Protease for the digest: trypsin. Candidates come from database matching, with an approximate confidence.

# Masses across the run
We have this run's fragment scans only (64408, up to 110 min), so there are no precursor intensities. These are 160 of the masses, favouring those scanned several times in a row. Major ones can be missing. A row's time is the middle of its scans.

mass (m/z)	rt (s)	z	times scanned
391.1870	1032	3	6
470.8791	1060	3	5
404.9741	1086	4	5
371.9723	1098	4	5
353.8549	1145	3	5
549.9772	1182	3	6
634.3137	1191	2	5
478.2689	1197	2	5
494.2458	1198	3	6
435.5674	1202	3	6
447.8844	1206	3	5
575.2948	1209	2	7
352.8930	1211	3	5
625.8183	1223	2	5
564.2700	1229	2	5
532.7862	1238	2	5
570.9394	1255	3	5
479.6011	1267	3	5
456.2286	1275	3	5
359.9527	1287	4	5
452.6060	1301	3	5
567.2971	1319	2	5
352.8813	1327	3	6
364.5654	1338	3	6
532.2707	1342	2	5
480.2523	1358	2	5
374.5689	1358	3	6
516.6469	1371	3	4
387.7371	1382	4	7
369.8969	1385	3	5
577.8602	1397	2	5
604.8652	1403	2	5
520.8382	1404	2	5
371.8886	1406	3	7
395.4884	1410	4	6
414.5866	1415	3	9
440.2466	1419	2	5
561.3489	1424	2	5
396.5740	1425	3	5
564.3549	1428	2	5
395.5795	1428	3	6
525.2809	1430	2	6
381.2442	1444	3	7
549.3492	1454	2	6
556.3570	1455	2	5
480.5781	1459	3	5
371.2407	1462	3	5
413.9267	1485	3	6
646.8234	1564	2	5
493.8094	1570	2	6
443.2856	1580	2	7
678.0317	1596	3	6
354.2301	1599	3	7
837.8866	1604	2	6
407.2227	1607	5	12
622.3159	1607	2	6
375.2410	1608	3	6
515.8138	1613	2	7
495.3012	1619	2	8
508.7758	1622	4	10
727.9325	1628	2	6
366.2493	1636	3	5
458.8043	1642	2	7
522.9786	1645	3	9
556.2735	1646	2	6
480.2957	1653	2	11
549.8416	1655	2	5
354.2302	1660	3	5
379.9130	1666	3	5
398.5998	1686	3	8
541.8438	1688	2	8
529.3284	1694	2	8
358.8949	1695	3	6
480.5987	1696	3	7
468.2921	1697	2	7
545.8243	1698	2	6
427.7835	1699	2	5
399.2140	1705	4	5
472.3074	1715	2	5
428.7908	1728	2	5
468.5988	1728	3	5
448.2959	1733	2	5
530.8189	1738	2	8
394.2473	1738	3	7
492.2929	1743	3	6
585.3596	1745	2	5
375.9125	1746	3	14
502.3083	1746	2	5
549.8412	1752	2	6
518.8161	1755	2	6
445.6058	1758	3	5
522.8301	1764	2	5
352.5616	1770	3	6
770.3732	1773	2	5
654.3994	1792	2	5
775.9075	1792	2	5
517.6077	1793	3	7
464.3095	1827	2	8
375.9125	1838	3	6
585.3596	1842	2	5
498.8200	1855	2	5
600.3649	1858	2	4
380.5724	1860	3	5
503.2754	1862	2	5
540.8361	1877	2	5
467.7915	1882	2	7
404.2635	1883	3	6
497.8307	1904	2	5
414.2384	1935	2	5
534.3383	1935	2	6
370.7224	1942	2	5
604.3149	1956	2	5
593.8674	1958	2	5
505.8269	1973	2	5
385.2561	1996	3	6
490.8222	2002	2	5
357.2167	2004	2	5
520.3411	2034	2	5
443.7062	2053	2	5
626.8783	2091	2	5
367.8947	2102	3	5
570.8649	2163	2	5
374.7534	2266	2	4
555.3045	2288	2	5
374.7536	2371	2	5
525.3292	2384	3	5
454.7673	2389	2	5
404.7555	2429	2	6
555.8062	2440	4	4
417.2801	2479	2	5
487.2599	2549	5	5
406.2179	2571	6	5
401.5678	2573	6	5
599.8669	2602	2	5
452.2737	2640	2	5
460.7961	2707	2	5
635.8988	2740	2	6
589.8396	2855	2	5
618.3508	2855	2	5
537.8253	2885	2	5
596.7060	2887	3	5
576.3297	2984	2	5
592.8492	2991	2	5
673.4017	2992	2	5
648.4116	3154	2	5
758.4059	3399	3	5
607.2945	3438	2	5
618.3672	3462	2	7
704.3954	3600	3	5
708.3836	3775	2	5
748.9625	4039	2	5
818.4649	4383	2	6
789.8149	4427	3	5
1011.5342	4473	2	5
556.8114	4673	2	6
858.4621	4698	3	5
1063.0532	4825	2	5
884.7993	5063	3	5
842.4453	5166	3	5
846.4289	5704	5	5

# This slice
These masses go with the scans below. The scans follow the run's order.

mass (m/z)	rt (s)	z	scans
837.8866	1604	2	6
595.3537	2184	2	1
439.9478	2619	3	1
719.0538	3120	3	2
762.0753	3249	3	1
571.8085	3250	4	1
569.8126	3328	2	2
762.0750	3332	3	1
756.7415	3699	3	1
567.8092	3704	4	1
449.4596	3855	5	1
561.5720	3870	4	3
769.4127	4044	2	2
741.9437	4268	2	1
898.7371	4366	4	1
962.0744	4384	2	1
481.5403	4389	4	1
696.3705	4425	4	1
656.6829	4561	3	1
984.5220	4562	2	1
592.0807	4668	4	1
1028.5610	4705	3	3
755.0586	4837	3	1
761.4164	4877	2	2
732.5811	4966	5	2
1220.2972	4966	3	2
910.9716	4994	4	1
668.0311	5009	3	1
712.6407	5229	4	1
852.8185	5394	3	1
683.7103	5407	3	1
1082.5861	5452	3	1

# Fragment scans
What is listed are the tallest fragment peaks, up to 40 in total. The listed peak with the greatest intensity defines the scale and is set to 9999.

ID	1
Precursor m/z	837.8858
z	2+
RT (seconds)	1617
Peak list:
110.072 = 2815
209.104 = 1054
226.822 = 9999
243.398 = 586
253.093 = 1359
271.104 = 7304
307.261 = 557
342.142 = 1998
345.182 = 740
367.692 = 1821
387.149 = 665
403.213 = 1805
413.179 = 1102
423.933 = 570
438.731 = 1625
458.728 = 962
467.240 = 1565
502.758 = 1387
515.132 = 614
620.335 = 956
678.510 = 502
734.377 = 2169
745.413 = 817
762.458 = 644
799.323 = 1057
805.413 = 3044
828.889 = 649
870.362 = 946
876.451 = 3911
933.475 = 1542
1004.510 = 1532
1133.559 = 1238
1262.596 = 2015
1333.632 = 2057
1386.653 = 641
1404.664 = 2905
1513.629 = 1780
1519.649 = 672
Marked peaks: 271.104 is y2, 876.451 is b7, 805.413 is b6, 1404.664 is b13, 110.072 is imm H, 734.377 is b5, 1333.632 is b12, 1262.596 is b11, 342.142 is y3, 933.475 is b8, 1004.510 is b9, 253.093 is y2-H2O, 1133.559 is b10, 413.179 is y4, 799.323 is y8, 209.104 is AH internal, 620.335 is b4, 870.362 is y9, 387.149 is GAEE internal, 828.889 is precursor-H2O++, 1386.653 is b13-H2O
Top candidate: (tmtpro)-GGSNNAAGAEEAAHD
Match confidence: 99%

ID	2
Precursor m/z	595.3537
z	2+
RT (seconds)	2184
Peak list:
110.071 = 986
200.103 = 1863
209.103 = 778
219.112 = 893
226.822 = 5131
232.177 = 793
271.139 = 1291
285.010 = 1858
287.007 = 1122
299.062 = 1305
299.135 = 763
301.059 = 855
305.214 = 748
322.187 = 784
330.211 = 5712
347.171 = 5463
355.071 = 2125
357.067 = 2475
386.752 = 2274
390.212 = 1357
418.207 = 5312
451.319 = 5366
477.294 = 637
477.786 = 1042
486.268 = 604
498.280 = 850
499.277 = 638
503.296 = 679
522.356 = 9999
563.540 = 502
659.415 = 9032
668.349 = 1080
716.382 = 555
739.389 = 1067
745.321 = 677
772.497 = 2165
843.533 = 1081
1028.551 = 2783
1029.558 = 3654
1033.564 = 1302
Marked peaks: 522.356 is y2, 659.415 is y3, 347.171 is b3, 451.319 is y1, 418.207 is b4, 386.752 is y4++, 772.497 is y4, 200.103 is AQ internal, 390.212 is a4, 271.139 is AQA internal, 843.533 is y5, 668.349 is b6, 739.389 is b7, 477.786 is y6-NH3++, 110.071 is imm H, 219.112 is b2, 322.187 is AIH internal, 209.103 is HA internal, 305.214 is intact tag
Top candidate: FAQAIHAK(tmtpro)
Match confidence: 99%

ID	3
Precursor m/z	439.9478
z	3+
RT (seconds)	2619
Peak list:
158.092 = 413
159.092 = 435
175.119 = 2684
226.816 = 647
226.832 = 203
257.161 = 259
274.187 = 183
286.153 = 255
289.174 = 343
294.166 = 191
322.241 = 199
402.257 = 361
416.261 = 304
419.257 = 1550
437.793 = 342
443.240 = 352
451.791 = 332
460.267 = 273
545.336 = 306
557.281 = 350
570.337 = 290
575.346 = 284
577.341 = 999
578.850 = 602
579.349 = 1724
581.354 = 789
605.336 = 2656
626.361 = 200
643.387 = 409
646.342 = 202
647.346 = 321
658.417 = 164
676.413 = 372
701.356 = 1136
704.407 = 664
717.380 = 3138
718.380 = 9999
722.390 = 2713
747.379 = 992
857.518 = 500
Marked peaks: 175.119 is y1, 857.518 is y7, 158.092 is y1-NH3, 643.387 is y5, 402.257 is b4++, 451.791 is b5++, 545.336 is b2-NH3, 416.261 is y3, 286.153 is y2-NH3, 626.361 is y5-NH3, 658.417 is b3-NH3
Top candidate: (tmtpro)-RTIQVLQR
Match confidence: 90%

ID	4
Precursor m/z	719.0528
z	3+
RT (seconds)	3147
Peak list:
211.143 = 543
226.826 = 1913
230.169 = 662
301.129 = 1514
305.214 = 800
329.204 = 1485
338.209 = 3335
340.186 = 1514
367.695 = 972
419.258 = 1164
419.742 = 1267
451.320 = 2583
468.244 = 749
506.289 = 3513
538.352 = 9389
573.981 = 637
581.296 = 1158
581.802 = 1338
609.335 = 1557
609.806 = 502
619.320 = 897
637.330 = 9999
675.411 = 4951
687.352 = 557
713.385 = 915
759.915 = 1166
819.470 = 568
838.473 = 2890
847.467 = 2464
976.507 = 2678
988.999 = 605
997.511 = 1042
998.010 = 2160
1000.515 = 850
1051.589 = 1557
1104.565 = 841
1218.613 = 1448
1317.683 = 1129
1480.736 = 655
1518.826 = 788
Marked peaks: 637.330 is b3, 538.352 is y2, 675.411 is y3, 506.289 is b2, 338.209 is y3++, 838.473 is y4, 976.507 is b6, 451.320 is y1, 847.467 is b5, 609.335 is a3, 1051.589 is y7, 301.129 is YH internal, 340.186 is PLE internal, 329.204 is y3-H2O++, 1218.613 is b9, 419.742 is y4++, 759.915 is y11++, 419.258 is b1, 1317.683 is b10, 713.385 is precursor-NH3+++, 619.320 is b3-H2O, 1104.565 is b7, 305.214 is intact tag, 1518.826 is y11, 468.244 is PLEQ internal, 1480.736 is b11, 819.470 is a5, 211.143 is PL internal
Top candidate: (tmtpro)-NSMPLEQGGVYHSK(tmtpro)
Match confidence: 99%

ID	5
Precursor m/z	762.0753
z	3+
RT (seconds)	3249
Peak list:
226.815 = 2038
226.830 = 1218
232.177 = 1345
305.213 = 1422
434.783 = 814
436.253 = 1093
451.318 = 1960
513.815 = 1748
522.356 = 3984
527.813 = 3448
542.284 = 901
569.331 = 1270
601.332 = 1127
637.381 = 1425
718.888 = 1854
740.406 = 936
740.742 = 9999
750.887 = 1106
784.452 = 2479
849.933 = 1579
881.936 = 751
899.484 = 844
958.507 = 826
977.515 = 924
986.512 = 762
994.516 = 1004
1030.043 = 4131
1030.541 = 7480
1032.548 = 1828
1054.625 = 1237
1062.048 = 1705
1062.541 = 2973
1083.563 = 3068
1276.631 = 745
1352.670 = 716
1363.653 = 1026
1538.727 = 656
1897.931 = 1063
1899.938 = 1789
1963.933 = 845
Marked peaks: 740.742 is precursor-CH4SO+++, 522.356 is y2, 527.813 is b4++, 1083.563 is y7, 784.452 is y4, 451.318 is y1, 637.381 is y3, 305.213 is intact tag, 1054.625 is b4, 601.332 is b5++, 750.887 is b8++, 436.253 is b1, 542.284 is y7++, 899.484 is y5, 434.783 is b2++, 986.512 is y6, 881.936 is b10++, 1352.670 is y10-CH4SO
Top candidate: (tmtpro)-MK(tmtpro)GEM(ox)PSDFDAK(tmtpro)
Match confidence: 99%

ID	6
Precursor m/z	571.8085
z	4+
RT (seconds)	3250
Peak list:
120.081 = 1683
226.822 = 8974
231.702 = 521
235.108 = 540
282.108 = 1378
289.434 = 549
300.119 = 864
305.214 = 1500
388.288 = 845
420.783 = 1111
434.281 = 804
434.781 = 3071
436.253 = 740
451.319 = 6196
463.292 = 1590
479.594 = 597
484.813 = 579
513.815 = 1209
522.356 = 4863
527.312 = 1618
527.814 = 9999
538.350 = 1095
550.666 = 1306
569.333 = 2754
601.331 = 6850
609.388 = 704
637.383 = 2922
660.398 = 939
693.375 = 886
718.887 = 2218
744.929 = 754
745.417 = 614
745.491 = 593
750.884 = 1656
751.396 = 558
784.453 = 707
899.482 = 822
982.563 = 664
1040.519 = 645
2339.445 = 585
The same neutral mass as scan 5, at another charge and at about the same time. Shared peaks include that scan's b4++, b5++, b8++, y1, y2, y3, y4 and y5.
Marked peaks: 527.814 is b4++, 601.331 is b5++, 451.319 is y1, 522.356 is y2, 434.781 is b2++, 637.383 is y3, 120.081 is imm F, 750.884 is b8++, 463.292 is b3++, 305.214 is intact tag, 282.108 is PSD-H2O internal, 693.375 is b7++, 300.119 is PSD internal, 899.482 is y5, 436.253 is b1, 784.453 is y4
Top candidate: (tmtpro)-MK(tmtpro)GEM(ox)PSDFDAK(tmtpro)
Match confidence: 99%

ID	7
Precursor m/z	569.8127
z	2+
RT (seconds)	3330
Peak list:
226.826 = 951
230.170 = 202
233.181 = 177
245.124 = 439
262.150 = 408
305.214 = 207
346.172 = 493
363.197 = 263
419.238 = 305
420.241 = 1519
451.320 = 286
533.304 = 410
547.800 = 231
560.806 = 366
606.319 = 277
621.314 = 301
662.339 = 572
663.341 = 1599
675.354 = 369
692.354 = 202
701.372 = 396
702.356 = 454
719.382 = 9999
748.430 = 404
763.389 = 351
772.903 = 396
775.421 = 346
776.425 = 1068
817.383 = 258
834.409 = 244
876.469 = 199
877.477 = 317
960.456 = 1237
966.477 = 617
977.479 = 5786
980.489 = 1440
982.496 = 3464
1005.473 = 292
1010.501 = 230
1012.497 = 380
Marked peaks: 719.382 is y6, 663.341 is b3, 420.241 is b1, 776.425 is b4, 346.172 is y3-NH3, 702.356 is y6-NH3, 245.124 is y2-NH3, 533.304 is y5, 262.150 is y2, 748.430 is a4, 701.372 is y6-H2O, 560.806 is precursor-H2O++, 877.477 is b5, 606.319 is b2, 363.197 is y3, 305.214 is intact tag
Top candidate: (tmtpro)-DWGLTSR
Match confidence: 98%

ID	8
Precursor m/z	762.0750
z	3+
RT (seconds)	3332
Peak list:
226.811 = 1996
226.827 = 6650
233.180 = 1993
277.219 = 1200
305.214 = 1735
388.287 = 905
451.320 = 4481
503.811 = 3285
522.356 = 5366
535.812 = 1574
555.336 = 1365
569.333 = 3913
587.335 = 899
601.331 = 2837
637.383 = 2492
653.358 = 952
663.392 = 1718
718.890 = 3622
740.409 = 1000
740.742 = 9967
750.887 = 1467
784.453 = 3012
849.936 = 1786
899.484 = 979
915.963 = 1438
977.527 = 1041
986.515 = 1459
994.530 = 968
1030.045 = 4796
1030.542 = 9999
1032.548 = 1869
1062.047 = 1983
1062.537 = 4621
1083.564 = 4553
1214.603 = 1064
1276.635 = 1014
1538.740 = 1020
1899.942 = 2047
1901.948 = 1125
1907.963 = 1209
Same precursor as scan 5. A modification may sit on another residue here, which would move the fragments between the two sites. The peaks in common include scan 5's b8++, y1, y2, y3, y4, y5, y6 and y7.
Marked peaks: 740.742 is precursor-CH4SO+++, 522.356 is y2, 1083.564 is y7, 451.320 is y1, 784.453 is y4, 601.331 is b5++, 637.383 is y3, 305.214 is intact tag, 535.812 is b4++, 750.887 is b8++, 986.515 is y6, 1214.603 is y8, 899.484 is y5
Top candidate: (tmtpro)-M(ox)K(tmtpro)GEMPSDFDAK(tmtpro)
Match confidence: 99%

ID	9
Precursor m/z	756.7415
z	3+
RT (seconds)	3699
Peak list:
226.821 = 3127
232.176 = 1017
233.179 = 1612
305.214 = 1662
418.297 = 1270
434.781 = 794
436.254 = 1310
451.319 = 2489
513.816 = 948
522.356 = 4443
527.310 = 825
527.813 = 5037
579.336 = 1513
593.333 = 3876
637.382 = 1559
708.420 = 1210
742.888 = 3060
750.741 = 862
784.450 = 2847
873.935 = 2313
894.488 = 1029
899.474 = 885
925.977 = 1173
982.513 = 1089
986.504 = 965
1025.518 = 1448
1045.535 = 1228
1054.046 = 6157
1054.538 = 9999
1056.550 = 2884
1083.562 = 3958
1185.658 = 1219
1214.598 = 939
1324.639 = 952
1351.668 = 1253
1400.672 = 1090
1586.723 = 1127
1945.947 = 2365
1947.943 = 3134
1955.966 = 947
Against scan 8, this peptide measures about 16.00 Da lighter. Recurring here: scan 8's y1, y2, y3, y4, y5, y6, y7 and y8. Shifted by that mass, divided by the ion's charge: scan 8's b4++ to 527.813, b5++ to 593.333, b8++ to 742.888.
Marked peaks: 527.813 is b4++, 522.356 is y2, 1083.562 is y7, 593.333 is b5++, 742.888 is b8++, 784.450 is y4, 451.319 is y1, 873.935 is b10++, 305.214 is intact tag, 637.382 is y3, 436.254 is b1, 1185.658 is b5, 1400.672 is y10, 986.504 is y6, 1214.598 is y8, 899.474 is y5, 750.741 is precursor-H2O+++, 434.781 is b2++
Top candidate: (tmtpro)-MK(tmtpro)GEMPSDFDAK(tmtpro)
Match confidence: 99%

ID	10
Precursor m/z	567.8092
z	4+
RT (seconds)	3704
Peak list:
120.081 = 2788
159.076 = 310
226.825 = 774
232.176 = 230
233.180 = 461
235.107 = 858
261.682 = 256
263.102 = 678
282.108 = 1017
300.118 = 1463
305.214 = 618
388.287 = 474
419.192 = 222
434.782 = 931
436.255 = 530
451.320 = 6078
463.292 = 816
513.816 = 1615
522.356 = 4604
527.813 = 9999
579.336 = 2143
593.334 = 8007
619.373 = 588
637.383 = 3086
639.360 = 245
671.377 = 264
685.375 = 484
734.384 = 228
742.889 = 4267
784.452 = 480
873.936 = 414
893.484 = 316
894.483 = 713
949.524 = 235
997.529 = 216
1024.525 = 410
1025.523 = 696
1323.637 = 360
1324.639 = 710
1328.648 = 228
Same neutral mass as scan 9, at another charge and at about the same time. Shared peaks include that scan's b4++, b5++, b8++, b10++, y1, y2, y3 and y4.
Marked peaks: 527.813 is b4++, 593.334 is b5++, 451.320 is y1, 522.356 is y2, 742.889 is b8++, 637.383 is y3, 120.081 is imm F, 300.118 is PSD internal, 282.108 is PSD-H2O internal, 434.782 is b2++, 235.107 is DF-CO internal, 463.292 is b3++, 263.102 is DF internal, 305.214 is intact tag, 619.373 is y3-H2O, 436.255 is b1, 685.375 is b7++, 784.452 is y4, 873.936 is b10++, 261.682 is y2++
Top candidate: (tmtpro)-MK(tmtpro)GEMPSDFDAK(tmtpro)
Match confidence: 99%

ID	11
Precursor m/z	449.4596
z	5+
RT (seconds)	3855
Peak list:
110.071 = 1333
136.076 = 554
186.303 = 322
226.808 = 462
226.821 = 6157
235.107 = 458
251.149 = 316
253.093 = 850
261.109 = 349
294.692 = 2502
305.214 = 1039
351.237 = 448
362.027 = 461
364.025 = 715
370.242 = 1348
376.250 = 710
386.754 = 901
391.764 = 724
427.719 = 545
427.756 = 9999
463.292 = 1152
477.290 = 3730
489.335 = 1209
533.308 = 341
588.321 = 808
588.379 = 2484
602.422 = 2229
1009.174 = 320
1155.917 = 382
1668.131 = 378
Marked peaks: 427.756 is b5++, 477.290 is b6++, 294.692 is y2++, 588.379 is y2, 602.422 is b3, 370.242 is b4++, 110.071 is imm H, 489.335 is b2, 305.214 is intact tag, 386.754 is y4++, 253.093 is HD internal, 588.321 is y7-H2O++, 376.250 is b1, 136.076 is imm Y, 235.107 is YA internal, 351.237 is y3++, 251.149 is IH internal
Top candidate: (tmtpro)-ALIHDVPEEYAIHK(tmtpro)
Match confidence: 99%

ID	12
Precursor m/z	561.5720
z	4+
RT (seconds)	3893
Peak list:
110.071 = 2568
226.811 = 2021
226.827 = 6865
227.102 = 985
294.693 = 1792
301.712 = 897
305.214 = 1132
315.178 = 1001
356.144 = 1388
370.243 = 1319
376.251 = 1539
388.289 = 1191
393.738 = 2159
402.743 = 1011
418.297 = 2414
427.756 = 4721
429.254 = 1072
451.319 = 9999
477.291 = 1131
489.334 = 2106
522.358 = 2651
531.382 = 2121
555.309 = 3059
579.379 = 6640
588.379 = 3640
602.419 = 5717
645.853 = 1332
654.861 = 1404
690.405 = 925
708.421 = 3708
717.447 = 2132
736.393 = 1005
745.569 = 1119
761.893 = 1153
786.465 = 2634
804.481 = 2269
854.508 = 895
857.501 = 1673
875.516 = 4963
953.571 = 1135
Same neutral mass as scan 11, in a different charge state. Recurring here: scan 11's b1, b2, b3, b4++, b5++, b6++, y2 and y2++.
Marked peaks: 451.319 is y1, 602.419 is b3, 427.756 is b5++, 588.379 is y2, 110.071 is imm H, 489.334 is b2, 294.693 is y2++, 376.251 is b1, 654.861 is b9++, 356.144 is PEE internal, 645.853 is y8++, 370.243 is b4++, 953.571 is b6, 305.214 is intact tag, 477.291 is b6++, 736.393 is b10++, 227.102 is PE internal, 854.508 is b5
Top candidate: (tmtpro)-ALIHDVPEEYAIHK(tmtpro)
Match confidence: 99%

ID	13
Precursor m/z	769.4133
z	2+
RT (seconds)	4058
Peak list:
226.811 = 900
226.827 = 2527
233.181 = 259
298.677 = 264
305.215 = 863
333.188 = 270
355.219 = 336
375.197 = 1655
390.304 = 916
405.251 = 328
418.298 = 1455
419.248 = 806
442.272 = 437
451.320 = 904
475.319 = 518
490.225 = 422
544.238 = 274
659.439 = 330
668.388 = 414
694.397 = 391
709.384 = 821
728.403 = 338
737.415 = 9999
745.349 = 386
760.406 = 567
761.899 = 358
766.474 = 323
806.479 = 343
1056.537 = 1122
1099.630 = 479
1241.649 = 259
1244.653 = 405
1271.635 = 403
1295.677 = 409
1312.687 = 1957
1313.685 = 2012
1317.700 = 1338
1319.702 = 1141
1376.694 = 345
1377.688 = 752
Marked peaks: 737.415 is precursor-CH4SO++, 375.197 is y3, 418.298 is b1, 1056.537 is y10-CH4SO, 390.304 is a1, 305.215 is intact tag, 760.406 is precursor-H2O++, 475.319 is b2, 1099.630 is b8-CH4SO, 490.225 is y4, 806.479 is b5, 659.439 is b4
Top candidate: (tmtpro)-IGLAM(ox)IEDAER
Match confidence: 99%

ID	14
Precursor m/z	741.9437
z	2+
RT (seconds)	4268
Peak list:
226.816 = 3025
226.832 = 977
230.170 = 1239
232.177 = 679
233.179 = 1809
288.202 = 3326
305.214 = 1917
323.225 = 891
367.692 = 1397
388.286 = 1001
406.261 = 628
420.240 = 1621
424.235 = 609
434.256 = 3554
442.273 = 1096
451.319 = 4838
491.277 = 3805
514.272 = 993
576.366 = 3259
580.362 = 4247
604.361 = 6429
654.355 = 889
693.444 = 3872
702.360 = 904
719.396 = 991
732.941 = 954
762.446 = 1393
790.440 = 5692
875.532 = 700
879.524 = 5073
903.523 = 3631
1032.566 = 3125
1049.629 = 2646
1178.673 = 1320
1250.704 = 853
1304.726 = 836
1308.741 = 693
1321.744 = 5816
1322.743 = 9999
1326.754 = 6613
Marked peaks: 604.361 is b3, 790.440 is b4, 879.524 is y4, 451.319 is y1, 580.362 is y2, 693.444 is y3, 491.277 is b2, 903.523 is b5, 434.256 is b1, 576.366 is a3, 1032.566 is b6, 1049.629 is y6, 305.214 is intact tag, 762.446 is a4, 732.941 is precursor-H2O++, 875.532 is a5, 406.261 is a1
Top candidate: (tmtpro)-EGIWIEK(tmtpro)
Match confidence: 99%

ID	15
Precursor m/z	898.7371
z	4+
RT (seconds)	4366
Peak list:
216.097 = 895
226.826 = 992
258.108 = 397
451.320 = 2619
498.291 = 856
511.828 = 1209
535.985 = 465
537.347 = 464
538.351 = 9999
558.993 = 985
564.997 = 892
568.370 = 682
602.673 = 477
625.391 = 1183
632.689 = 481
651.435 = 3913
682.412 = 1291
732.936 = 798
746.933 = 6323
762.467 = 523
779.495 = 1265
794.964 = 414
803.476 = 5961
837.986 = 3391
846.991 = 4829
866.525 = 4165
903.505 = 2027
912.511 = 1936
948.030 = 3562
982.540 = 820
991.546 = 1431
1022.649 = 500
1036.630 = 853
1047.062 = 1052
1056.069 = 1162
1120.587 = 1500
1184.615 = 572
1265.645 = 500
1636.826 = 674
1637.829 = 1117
Marked peaks: 538.351 is y2, 746.933 is b8++, 803.476 is b9++, 846.991 is b10++, 866.525 is y5, 651.435 is y3, 948.030 is b12++, 837.986 is b10-H2O++, 451.320 is y1, 903.505 is b11-H2O++, 912.511 is b11++, 1120.587 is b15++, 991.546 is b13++, 682.412 is b7++, 779.495 is y4, 511.828 is b4++, 625.391 is b6++, 1056.069 is b14++, 1047.062 is b14-H2O++, 216.097 is QS internal, 1036.630 is y7, 982.540 is b13-H2O++, 568.370 is b5++, 1184.615 is b16++, 762.467 is y4-NH3, 1022.649 is b4, 794.964 is b9-NH3++, 258.108 is EQ internal
Top candidate: (tmtpro)-K(tmtpro)VADLNNEISMASEEQSTGISQISK(tmtpro)
Match confidence: 99%

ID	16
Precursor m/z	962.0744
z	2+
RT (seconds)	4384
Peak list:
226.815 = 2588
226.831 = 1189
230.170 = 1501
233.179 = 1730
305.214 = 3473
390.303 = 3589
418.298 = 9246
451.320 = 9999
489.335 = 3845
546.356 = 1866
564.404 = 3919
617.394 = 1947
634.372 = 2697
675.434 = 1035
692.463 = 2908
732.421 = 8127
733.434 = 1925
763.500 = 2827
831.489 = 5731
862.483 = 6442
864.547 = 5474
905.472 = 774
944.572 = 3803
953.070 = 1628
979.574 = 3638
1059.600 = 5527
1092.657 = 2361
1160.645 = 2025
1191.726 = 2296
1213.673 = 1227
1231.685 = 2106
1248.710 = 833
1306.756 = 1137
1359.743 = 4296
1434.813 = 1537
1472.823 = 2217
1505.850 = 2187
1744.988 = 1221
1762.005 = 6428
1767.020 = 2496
Marked peaks: 451.320 is y1, 418.298 is b1, 732.421 is b5, 831.489 is b6, 1059.600 is b8, 864.547 is y5, 1359.743 is b11, 564.404 is y2, 489.335 is b2, 944.572 is b7, 979.574 is y6, 390.303 is a1, 305.214 is intact tag, 692.463 is y3, 763.500 is y4, 1092.657 is y7, 1191.726 is y8, 1472.823 is b12, 1505.850 is y12, 1231.685 is b10, 1160.645 is b9, 617.394 is b4, 546.356 is b3, 953.070 is precursor-H2O++, 1434.813 is y11, 1213.673 is b10-H2O, 1306.756 is y9, 675.434 is y3-NH3
Top candidate: (tmtpro)-LAGADVIDTAQIK(tmtpro)
Match confidence: 99%

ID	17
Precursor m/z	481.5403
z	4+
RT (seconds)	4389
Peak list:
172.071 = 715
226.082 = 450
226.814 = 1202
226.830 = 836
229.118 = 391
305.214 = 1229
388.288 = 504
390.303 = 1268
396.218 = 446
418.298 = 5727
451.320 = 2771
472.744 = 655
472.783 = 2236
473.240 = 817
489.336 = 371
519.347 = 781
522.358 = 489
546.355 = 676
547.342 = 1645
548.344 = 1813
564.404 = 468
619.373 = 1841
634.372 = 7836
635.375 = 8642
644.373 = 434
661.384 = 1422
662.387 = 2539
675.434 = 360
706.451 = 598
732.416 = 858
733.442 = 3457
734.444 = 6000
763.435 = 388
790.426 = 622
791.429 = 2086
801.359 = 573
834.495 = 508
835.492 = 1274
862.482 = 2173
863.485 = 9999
The same neutral mass as scan 16, in a different charge state and at about the same time. Recurring here: scan 16's b1, b2, b3, b5, y1 and y2.
Marked peaks: 418.298 is b1, 451.320 is y1, 390.303 is a1, 305.214 is intact tag, 732.416 is b5, 546.355 is b3, 564.404 is y2, 489.336 is b2, 675.434 is y3-NH3
Top candidate: (tmtpro)-LAGADVIDTAQIK(tmtpro)
Match confidence: 98%

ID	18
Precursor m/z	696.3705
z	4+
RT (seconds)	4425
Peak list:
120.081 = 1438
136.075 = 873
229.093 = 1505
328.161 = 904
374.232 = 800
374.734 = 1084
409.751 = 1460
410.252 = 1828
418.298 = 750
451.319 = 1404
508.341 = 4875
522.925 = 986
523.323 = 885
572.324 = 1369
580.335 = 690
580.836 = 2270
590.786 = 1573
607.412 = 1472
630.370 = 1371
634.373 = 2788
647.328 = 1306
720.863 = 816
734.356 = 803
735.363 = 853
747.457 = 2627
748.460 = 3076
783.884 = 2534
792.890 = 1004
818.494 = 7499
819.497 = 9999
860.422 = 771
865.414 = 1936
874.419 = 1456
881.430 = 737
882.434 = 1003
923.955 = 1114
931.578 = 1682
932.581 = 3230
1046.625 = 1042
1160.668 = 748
Marked peaks: 508.341 is y2, 783.884 is b12-H2O++, 865.414 is b13-H2O++, 590.786 is b8++, 607.412 is y3, 874.419 is b13++, 120.081 is imm F, 451.319 is y1, 647.328 is b9++, 923.955 is b14++, 792.890 is b12++, 136.075 is imm Y, 720.863 is b10++
Top candidate: (tmtpro)-TVNDGHDHLFGSYVLSEVGK(tmtpro)
Match confidence: 90%

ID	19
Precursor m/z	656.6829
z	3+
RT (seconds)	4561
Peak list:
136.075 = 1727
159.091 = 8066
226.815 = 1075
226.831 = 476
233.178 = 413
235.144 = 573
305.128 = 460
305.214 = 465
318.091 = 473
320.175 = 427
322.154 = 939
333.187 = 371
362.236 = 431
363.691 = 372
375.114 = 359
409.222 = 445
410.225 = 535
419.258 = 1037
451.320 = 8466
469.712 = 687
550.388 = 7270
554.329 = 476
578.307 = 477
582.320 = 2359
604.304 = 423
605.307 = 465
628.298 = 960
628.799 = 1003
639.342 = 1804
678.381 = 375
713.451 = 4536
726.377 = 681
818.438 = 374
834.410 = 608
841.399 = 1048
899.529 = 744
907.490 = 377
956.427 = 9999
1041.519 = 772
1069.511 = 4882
Marked peaks: 956.427 is b7, 451.320 is y1, 159.091 is imm W, 550.388 is y2, 1069.511 is b8, 713.451 is y3, 582.320 is b3, 639.342 is b4, 136.075 is imm Y, 841.399 is b6, 419.258 is b2, 1041.519 is a8, 899.529 is y4, 726.377 is b5, 554.329 is a3, 318.091 is SDD internal, 305.214 is intact tag, 362.236 is b1, 375.114 is GSDD internal
Top candidate: (tmtpro)-GGYGSDDLWYVK(tmtpro)
Match confidence: 99%

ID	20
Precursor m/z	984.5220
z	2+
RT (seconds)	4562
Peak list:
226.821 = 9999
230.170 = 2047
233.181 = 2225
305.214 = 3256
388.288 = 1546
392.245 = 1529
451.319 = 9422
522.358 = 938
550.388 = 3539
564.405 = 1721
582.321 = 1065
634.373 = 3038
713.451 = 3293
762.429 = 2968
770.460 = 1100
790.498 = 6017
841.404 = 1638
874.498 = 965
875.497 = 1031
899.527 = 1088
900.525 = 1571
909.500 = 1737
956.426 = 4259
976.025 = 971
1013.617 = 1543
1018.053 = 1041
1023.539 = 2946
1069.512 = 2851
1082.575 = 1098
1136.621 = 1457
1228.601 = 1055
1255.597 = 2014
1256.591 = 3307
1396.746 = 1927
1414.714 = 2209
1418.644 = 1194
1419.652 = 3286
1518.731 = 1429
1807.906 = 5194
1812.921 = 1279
The same neutral mass as scan 19, at another charge and at about the same time. Shared peaks include scan 19's b3, b6, b7, b8, y1, y2, y3 and y4.
Marked peaks: 451.319 is y1, 956.426 is b7, 550.388 is y2, 713.451 is y3, 305.214 is intact tag, 1069.512 is b8, 1255.597 is b9, 841.404 is b6, 1418.644 is b10, 899.527 is y4, 582.321 is b3
Top candidate: (tmtpro)-GGYGSDDLWYVK(tmtpro)
Match confidence: 99%

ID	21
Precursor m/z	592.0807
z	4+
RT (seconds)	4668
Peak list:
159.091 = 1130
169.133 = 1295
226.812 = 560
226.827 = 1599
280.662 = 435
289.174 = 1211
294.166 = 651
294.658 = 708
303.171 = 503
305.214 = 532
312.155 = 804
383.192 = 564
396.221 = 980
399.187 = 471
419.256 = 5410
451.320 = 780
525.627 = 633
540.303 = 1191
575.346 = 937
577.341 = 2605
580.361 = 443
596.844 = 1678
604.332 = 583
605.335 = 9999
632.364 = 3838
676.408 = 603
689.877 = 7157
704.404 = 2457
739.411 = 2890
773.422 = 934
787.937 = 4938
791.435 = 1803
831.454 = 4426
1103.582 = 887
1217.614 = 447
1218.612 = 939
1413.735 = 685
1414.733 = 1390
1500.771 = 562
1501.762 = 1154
Marked peaks: 605.335 is b2, 689.877 is y9++, 419.256 is b1, 787.937 is y11++, 831.454 is y12++, 632.364 is y8++, 739.411 is y10++, 577.341 is a2, 704.404 is b3, 791.435 is b4, 596.844 is y7++, 540.303 is y6++, 159.091 is imm W, 773.422 is b4-H2O, 312.155 is PVD internal, 451.320 is y1, 525.627 is y11+++, 676.408 is a3, 383.192 is PVDA internal, 305.214 is intact tag, 399.187 is SPVD internal, 580.361 is y2
Top candidate: (tmtpro)-NWVSPVDAIVERDEK(tmtpro)
Match confidence: 99%

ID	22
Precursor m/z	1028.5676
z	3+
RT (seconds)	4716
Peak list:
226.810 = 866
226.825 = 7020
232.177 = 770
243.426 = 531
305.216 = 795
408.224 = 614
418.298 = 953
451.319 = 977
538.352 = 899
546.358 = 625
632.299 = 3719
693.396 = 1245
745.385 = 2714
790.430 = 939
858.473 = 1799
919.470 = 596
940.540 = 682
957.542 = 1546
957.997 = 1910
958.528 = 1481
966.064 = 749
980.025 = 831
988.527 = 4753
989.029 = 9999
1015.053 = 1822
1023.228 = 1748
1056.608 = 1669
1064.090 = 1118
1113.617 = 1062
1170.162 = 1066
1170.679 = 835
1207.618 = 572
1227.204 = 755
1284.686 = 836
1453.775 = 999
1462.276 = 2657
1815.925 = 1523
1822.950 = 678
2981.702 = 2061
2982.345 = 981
Marked peaks: 632.299 is y6, 745.385 is y7, 957.997 is b11++, 858.473 is y8, 1056.608 is y10, 957.542 is y9, 1064.090 is b13++, 1170.162 is b15++, 1113.617 is b14++, 418.298 is b1, 790.430 is b4, 305.216 is intact tag, 966.064 is y15++, 546.358 is b2, 919.470 is b5
Top candidate: (tmtpro)-LQEDESFTNK(tmtpro)NIVVILPSSGER
Match confidence: 99%

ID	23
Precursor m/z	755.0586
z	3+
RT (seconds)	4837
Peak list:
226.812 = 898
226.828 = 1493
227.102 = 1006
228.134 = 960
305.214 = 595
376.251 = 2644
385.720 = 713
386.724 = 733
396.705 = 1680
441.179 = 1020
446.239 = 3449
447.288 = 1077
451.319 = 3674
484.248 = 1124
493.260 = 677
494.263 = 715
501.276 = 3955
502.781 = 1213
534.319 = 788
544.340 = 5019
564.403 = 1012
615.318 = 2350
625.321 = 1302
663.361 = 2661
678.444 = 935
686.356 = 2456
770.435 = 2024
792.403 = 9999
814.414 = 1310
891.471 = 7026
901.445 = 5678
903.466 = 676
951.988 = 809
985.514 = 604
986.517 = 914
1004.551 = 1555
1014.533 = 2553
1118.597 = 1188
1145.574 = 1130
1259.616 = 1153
Marked peaks: 792.403 is b5, 891.471 is b6, 901.445 is y8, 501.276 is y4, 663.361 is b4, 376.251 is b1, 1014.533 is y9, 686.356 is y6, 615.318 is y5, 1004.551 is b7, 814.414 is y7, 1118.597 is b8, 1259.616 is y11, 1145.574 is y10, 484.248 is y4-NH3, 447.288 is b2, 228.134 is IN internal, 534.319 is b3, 305.214 is intact tag
Top candidate: (tmtpro)-AASEEVINMLSQANPQTR
Match confidence: 99%

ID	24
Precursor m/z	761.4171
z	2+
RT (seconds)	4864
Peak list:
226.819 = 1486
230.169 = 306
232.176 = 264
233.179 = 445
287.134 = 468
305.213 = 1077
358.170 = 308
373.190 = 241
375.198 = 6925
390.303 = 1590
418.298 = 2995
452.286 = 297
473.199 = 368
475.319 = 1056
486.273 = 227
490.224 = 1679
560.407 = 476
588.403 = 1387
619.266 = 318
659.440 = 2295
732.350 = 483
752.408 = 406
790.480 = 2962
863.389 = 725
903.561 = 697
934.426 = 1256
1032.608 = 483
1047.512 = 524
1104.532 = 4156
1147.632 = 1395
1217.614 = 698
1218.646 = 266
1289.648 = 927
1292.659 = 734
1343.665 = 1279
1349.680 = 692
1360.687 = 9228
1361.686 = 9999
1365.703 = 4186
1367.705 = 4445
Relative to scan 13, this peptide measures about 15.99 Da lighter. Shared peaks include that scan's b1, b2, b4, y3 and y4. Moved by the same mass: that scan's b5 to 790.480.
Marked peaks: 375.198 is y3, 1104.532 is y10, 418.298 is b1, 790.480 is b5, 659.440 is b4, 490.224 is y4, 390.303 is a1, 1147.632 is b8, 588.403 is b3, 934.426 is y8, 305.213 is intact tag, 475.319 is b2, 863.389 is y7, 903.561 is b6, 1047.512 is y9, 732.350 is y6, 1032.608 is b7, 560.407 is a3, 287.134 is y2-NH3, 752.408 is precursor-H2O++, 473.199 is y4-NH3, 619.266 is y5, 358.170 is y3-NH3, 373.190 is GLAM internal
Top candidate: (tmtpro)-IGLAMIEDAER
Match confidence: 99%

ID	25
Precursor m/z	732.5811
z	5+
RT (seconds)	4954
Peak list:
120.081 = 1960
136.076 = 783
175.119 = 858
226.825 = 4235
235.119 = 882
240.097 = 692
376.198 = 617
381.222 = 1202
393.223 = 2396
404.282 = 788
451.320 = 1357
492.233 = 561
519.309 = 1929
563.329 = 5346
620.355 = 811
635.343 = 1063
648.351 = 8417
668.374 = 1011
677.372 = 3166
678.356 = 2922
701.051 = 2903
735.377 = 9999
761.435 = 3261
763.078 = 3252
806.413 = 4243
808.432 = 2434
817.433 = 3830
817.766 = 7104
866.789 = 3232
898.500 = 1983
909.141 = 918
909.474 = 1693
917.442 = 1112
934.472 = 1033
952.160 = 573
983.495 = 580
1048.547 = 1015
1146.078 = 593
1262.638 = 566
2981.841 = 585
Marked peaks: 735.377 is y7, 648.351 is b3, 817.766 is b16+++ iso1, 563.329 is y5, 806.413 is y8, 817.433 is b16+++, 761.435 is b4, 763.078 is b15+++, 677.372 is b13+++, 678.356 is y6, 701.051 is b14+++, 393.223 is y3, 898.500 is b11++, 120.081 is imm F, 519.309 is b2, 909.474 is b18+++ iso1, 917.442 is y9-NH3, 934.472 is y9, 1048.547 is b7, 909.141 is b18+++, 235.119 is PH internal, 175.119 is y1, 620.355 is a3, 404.282 is b1, 136.076 is imm Y, 376.198 is y3-NH3, 1262.638 is b9, 492.233 is PHAW internal
Top candidate: (tmtpro)-VDEIATDVDK(tmtpro)TPHAWYFQQAGN(deam)GIFAR
Match confidence: 98%

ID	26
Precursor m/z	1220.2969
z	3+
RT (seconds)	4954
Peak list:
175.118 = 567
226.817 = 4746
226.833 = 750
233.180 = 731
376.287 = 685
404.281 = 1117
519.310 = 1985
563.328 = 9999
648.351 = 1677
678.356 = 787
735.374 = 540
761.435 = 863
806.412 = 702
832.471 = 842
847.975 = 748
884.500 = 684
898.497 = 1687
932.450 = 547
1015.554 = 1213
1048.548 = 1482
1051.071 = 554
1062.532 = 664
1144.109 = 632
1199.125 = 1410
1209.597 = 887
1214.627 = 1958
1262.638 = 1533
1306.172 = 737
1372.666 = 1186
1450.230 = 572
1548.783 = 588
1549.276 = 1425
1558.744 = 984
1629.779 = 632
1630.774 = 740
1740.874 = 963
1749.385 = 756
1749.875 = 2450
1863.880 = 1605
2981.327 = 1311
The same neutral mass as scan 25, in a different charge state and at about the same time. Shared peaks include that scan's b7, b9, b11++, y1, y5, y6, y7 and y8.
Marked peaks: 563.328 is y5, 519.310 is b2, 1214.627 is precursor-NH3+++, 898.497 is b11++, 648.351 is b3, 1863.880 is y16, 1262.638 is b9, 1048.548 is b7, 1549.276 is b22++ iso1, 1199.125 is y18++, 1015.554 is b13++, 1372.666 is y12, 404.281 is b1, 1558.744 is y13, 1209.597 is y11, 761.435 is b4, 832.471 is b5, 678.356 is y6, 847.975 is b10++, 1630.774 is y14 iso1, 1306.172 is y20++, 806.412 is y8, 376.287 is a1, 1062.532 is y10, 1144.109 is b15++, 1629.779 is y14, 1548.783 is b22++, 175.118 is y1, 1051.071 is b14++, 932.450 is y16++, 735.374 is y7
Top candidate: (tmtpro)-VDEIATDVDK(tmtpro)TPHAWYFQQAGN(deam)GIFAR
Match confidence: 99%

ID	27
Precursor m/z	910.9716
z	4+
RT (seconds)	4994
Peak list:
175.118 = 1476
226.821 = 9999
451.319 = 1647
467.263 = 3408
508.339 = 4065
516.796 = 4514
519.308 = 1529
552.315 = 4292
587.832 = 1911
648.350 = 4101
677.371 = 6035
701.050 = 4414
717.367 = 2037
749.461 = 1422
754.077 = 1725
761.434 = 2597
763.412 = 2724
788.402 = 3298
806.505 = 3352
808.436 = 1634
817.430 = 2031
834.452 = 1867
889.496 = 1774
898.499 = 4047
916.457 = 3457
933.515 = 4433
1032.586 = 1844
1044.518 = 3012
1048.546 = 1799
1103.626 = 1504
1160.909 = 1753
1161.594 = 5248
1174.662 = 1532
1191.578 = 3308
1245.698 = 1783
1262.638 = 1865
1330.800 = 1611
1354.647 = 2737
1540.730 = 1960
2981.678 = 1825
Compared with scan 26, the neutral mass is about 18.01 Da lighter. Recurring here: that scan's b2, b3, b4, b7, b9, b11++ and y1. Moved by the same mass: scan 26's y7 to 717.367, y8 to 788.402, y10 to 1044.518, y11 to 1191.578, y12 to 1354.647.
Marked peaks: 677.371 is b13+++, 933.515 is b6, 701.050 is b14+++, 648.350 is b3, 898.499 is b11++, 916.457 is y9, 1191.578 is y11, 788.402 is y8, 1044.518 is y10, 1354.647 is y12, 761.434 is b4, 717.367 is y7, 817.430 is b16+++, 1540.730 is y13, 1262.638 is b9, 1048.546 is b7, 889.496 is b11-H2O++, 519.308 is b2, 175.118 is y1
Top candidate: (tmtpro)-VDEIATDVDK(tmtpro)TPHAWYFQQAGN(-nh3)GIFAR
Match confidence: 60%
Lower-ranked matches: another sequence or form (prob. 40%)

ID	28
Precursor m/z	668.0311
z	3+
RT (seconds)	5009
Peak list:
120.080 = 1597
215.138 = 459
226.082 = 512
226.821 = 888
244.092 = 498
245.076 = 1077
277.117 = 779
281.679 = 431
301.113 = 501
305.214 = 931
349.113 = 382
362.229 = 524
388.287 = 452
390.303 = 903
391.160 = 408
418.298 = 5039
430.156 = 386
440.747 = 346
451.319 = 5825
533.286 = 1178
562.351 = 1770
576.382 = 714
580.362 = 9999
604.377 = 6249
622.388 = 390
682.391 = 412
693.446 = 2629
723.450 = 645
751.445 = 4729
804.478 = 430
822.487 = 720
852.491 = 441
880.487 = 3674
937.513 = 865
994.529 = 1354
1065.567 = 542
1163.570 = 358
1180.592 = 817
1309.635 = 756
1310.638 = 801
Marked peaks: 580.362 is y2, 604.377 is b2, 451.319 is y1, 418.298 is b1, 751.445 is b3, 880.487 is b4, 693.446 is y3, 562.351 is y2-H2O, 120.080 is imm F, 994.529 is b5, 245.076 is DE internal, 305.214 is intact tag, 390.303 is a1, 937.513 is y5, 1180.592 is b7, 1310.638 is b8 iso1, 277.117 is FE internal, 1309.635 is b8, 822.487 is y4, 576.382 is a2, 723.450 is a3, 1065.567 is b6, 226.082 is EN-H2O internal, 301.113 is NAD internal, 244.092 is EN internal, 852.491 is a4, 281.679 is y2-H2O++, 804.478 is y4-H2O, 391.160 is FEN internal, 430.156 is ENAD internal, 1163.570 is b7-NH3
Top candidate: (tmtpro)-LWFENADEIEK(tmtpro)
Match confidence: 99%

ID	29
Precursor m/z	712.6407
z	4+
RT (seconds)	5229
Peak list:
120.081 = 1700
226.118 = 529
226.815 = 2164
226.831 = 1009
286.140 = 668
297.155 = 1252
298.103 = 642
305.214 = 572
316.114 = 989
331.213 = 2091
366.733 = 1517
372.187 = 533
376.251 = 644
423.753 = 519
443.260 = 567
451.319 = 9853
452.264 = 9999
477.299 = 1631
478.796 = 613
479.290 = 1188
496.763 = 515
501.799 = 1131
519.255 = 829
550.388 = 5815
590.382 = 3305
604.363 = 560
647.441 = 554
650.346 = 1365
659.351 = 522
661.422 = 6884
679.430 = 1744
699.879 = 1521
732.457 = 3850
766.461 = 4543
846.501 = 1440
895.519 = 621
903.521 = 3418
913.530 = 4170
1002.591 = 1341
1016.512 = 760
Marked peaks: 451.319 is y1, 661.422 is b4, 550.388 is y2, 766.461 is y4, 913.530 is y5, 732.457 is b5, 903.521 is b7, 590.382 is b3, 331.213 is y3-H2O++, 679.430 is y3, 120.081 is imm F, 477.299 is b2, 846.501 is b6, 1002.591 is b8, 316.114 is EGE internal, 286.140 is GVE internal, 376.251 is b1, 298.103 is EGE-H2O internal, 895.519 is y5-H2O, 305.214 is intact tag, 372.187 is ASNV internal
Top candidate: (tmtpro)-ATLAANGVEGEVFASNVFSEVK(tmtpro)
Match confidence: 99%

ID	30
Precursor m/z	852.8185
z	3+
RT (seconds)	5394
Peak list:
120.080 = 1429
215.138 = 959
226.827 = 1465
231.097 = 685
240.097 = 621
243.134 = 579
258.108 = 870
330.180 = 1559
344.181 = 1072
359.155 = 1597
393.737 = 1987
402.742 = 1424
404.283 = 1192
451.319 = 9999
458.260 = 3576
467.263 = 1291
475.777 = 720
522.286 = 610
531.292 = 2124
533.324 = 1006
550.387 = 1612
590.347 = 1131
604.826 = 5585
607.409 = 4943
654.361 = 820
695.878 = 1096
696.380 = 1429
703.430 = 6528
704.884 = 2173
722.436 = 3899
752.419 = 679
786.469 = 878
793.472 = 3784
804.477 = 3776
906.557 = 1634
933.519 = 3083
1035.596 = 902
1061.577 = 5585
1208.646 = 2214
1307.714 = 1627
Marked peaks: 451.319 is y1, 703.430 is b4, 1061.577 is b7, 607.409 is y3, 722.436 is y4, 793.472 is y5, 804.477 is b5, 933.519 is b6, 1208.646 is b8, 906.557 is y6, 1307.714 is b9, 550.387 is y2, 359.155 is TEQ internal, 120.080 is imm F, 404.283 is b1, 590.347 is b3, 344.181 is ITE internal, 533.324 is b2, 215.138 is IT internal, 1035.596 is y7, 786.469 is b5-H2O, 258.108 is EQ internal, 231.097 is TE internal, 240.097 is EQ-H2O internal, 243.134 is LE internal
Top candidate: (tmtpro)-VEGITEQFVTLEIADGVK(tmtpro)
Match confidence: 99%

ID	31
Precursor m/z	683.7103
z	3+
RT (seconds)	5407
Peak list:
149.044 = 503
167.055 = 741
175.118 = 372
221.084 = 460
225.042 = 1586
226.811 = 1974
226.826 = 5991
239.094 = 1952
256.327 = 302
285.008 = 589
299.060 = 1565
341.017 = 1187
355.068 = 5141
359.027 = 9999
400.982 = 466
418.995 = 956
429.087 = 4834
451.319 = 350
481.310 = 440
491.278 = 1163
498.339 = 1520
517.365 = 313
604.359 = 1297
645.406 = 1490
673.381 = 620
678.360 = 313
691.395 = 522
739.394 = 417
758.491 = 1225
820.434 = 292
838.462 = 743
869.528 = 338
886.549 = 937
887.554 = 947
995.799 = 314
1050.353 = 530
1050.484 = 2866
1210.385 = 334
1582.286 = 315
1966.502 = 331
Marked peaks: 1050.484 is b7, 498.339 is y4, 645.406 is y5, 604.359 is b3, 758.491 is y6, 491.278 is b2, 887.554 is y7 iso1, 886.549 is y7, 673.381 is b4-H2O, 691.395 is b4, 481.310 is y4-NH3, 175.118 is y1, 869.528 is y7-NH3, 820.434 is b5
Top candidate: (tmtpro)-GELSEDDIQLFPLLR
Match confidence: 99%

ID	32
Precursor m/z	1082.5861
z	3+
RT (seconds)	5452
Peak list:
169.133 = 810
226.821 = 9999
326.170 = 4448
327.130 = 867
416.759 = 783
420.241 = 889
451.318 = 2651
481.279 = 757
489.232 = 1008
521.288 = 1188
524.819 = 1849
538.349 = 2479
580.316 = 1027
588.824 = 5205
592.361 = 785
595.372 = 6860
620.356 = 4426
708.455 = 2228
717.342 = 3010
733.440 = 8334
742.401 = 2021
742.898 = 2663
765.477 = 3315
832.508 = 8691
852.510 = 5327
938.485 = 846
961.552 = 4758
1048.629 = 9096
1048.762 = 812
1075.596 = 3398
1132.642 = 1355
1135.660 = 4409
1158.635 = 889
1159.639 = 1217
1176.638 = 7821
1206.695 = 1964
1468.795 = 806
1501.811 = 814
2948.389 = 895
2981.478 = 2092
Marked peaks: 1048.629 is y8, 832.508 is b5, 733.440 is b4, 1176.638 is b8, 595.372 is y3, 852.510 is y6, 961.552 is b6, 326.170 is PID internal, 620.356 is b3, 1135.660 is y9, 1075.596 is b7, 765.477 is y5, 717.342 is PIDYLD internal, 451.318 is y1, 538.349 is y2, 708.455 is y4, 1206.695 is y10, 524.819 is y8++, 1159.639 is b8-H2O iso1, 521.288 is b2, 489.232 is PIDY internal, 1158.635 is b8-H2O, 420.241 is b1, 1501.811 is b11, 1468.795 is y12, 592.361 is a3
Top candidate: (tmtpro)-DTVLVENTPIDYLDFASPVSGLGSK(tmtpro)
Match confidence: 99%

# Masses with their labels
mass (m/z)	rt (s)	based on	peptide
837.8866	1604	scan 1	(tmtpro)-GGSNNAAGAEEAAHD
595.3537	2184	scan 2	FAQAIHAK(tmtpro)
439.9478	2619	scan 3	(tmtpro)-RTIQVLQR
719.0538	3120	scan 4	(tmtpro)-NSMPLEQGGVYHSK(tmtpro)
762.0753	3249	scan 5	(tmtpro)-MK(tmtpro)GEM(ox)PSDFDAK(tmtpro)
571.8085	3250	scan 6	(tmtpro)-MK(tmtpro)GEM(ox)PSDFDAK(tmtpro)
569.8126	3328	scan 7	(tmtpro)-DWGLTSR
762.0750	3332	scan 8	(tmtpro)-M(ox)K(tmtpro)GEMPSDFDAK(tmtpro)
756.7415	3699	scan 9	(tmtpro)-MK(tmtpro)GEMPSDFDAK(tmtpro)
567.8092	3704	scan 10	(tmtpro)-MK(tmtpro)GEMPSDFDAK(tmtpro)
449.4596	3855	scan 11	(tmtpro)-ALIHDVPEEYAIHK(tmtpro)
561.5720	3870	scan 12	(tmtpro)-ALIHDVPEEYAIHK(tmtpro)
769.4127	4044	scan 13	(tmtpro)-IGLAM(ox)IEDAER
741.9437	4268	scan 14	(tmtpro)-EGIWIEK(tmtpro)
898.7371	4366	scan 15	(tmtpro)-K(tmtpro)VADLNNEISMASEEQSTGISQISK(tmtpro)
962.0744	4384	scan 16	(tmtpro)-LAGADVIDTAQIK(tmtpro)
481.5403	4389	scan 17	(tmtpro)-LAGADVIDTAQIK(tmtpro)
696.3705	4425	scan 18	(tmtpro)-TVNDGHDHLFGSYVLSEVGK(tmtpro)
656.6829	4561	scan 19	(tmtpro)-GGYGSDDLWYVK(tmtpro)
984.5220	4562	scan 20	(tmtpro)-GGYGSDDLWYVK(tmtpro)
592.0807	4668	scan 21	(tmtpro)-NWVSPVDAIVERDEK(tmtpro)
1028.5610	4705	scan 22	(tmtpro)-LQEDESFTNK(tmtpro)NIVVILPSSGER
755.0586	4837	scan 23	(tmtpro)-AASEEVINMLSQANPQTR
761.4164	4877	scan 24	(tmtpro)-IGLAMIEDAER
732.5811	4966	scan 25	(tmtpro)-VDEIATDVDK(tmtpro)TPHAWYFQQAGN(deam)GIFAR
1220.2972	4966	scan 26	(tmtpro)-VDEIATDVDK(tmtpro)TPHAWYFQQAGN(deam)GIFAR
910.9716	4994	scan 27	(tmtpro)-VDEIATDVDK(tmtpro)TPHAWYFQQAGN(-nh3)GIFAR (uncertain)
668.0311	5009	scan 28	(tmtpro)-LWFENADEIEK(tmtpro)
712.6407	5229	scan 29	(tmtpro)-ATLAANGVEGEVFASNVFSEVK(tmtpro)
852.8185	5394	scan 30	(tmtpro)-VEGITEQFVTLEIADGVK(tmtpro)
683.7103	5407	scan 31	(tmtpro)-GELSEDDIQLFPLLR
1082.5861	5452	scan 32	(tmtpro)-DTVLVENTPIDYLDFASPVSGLGSK(tmtpro)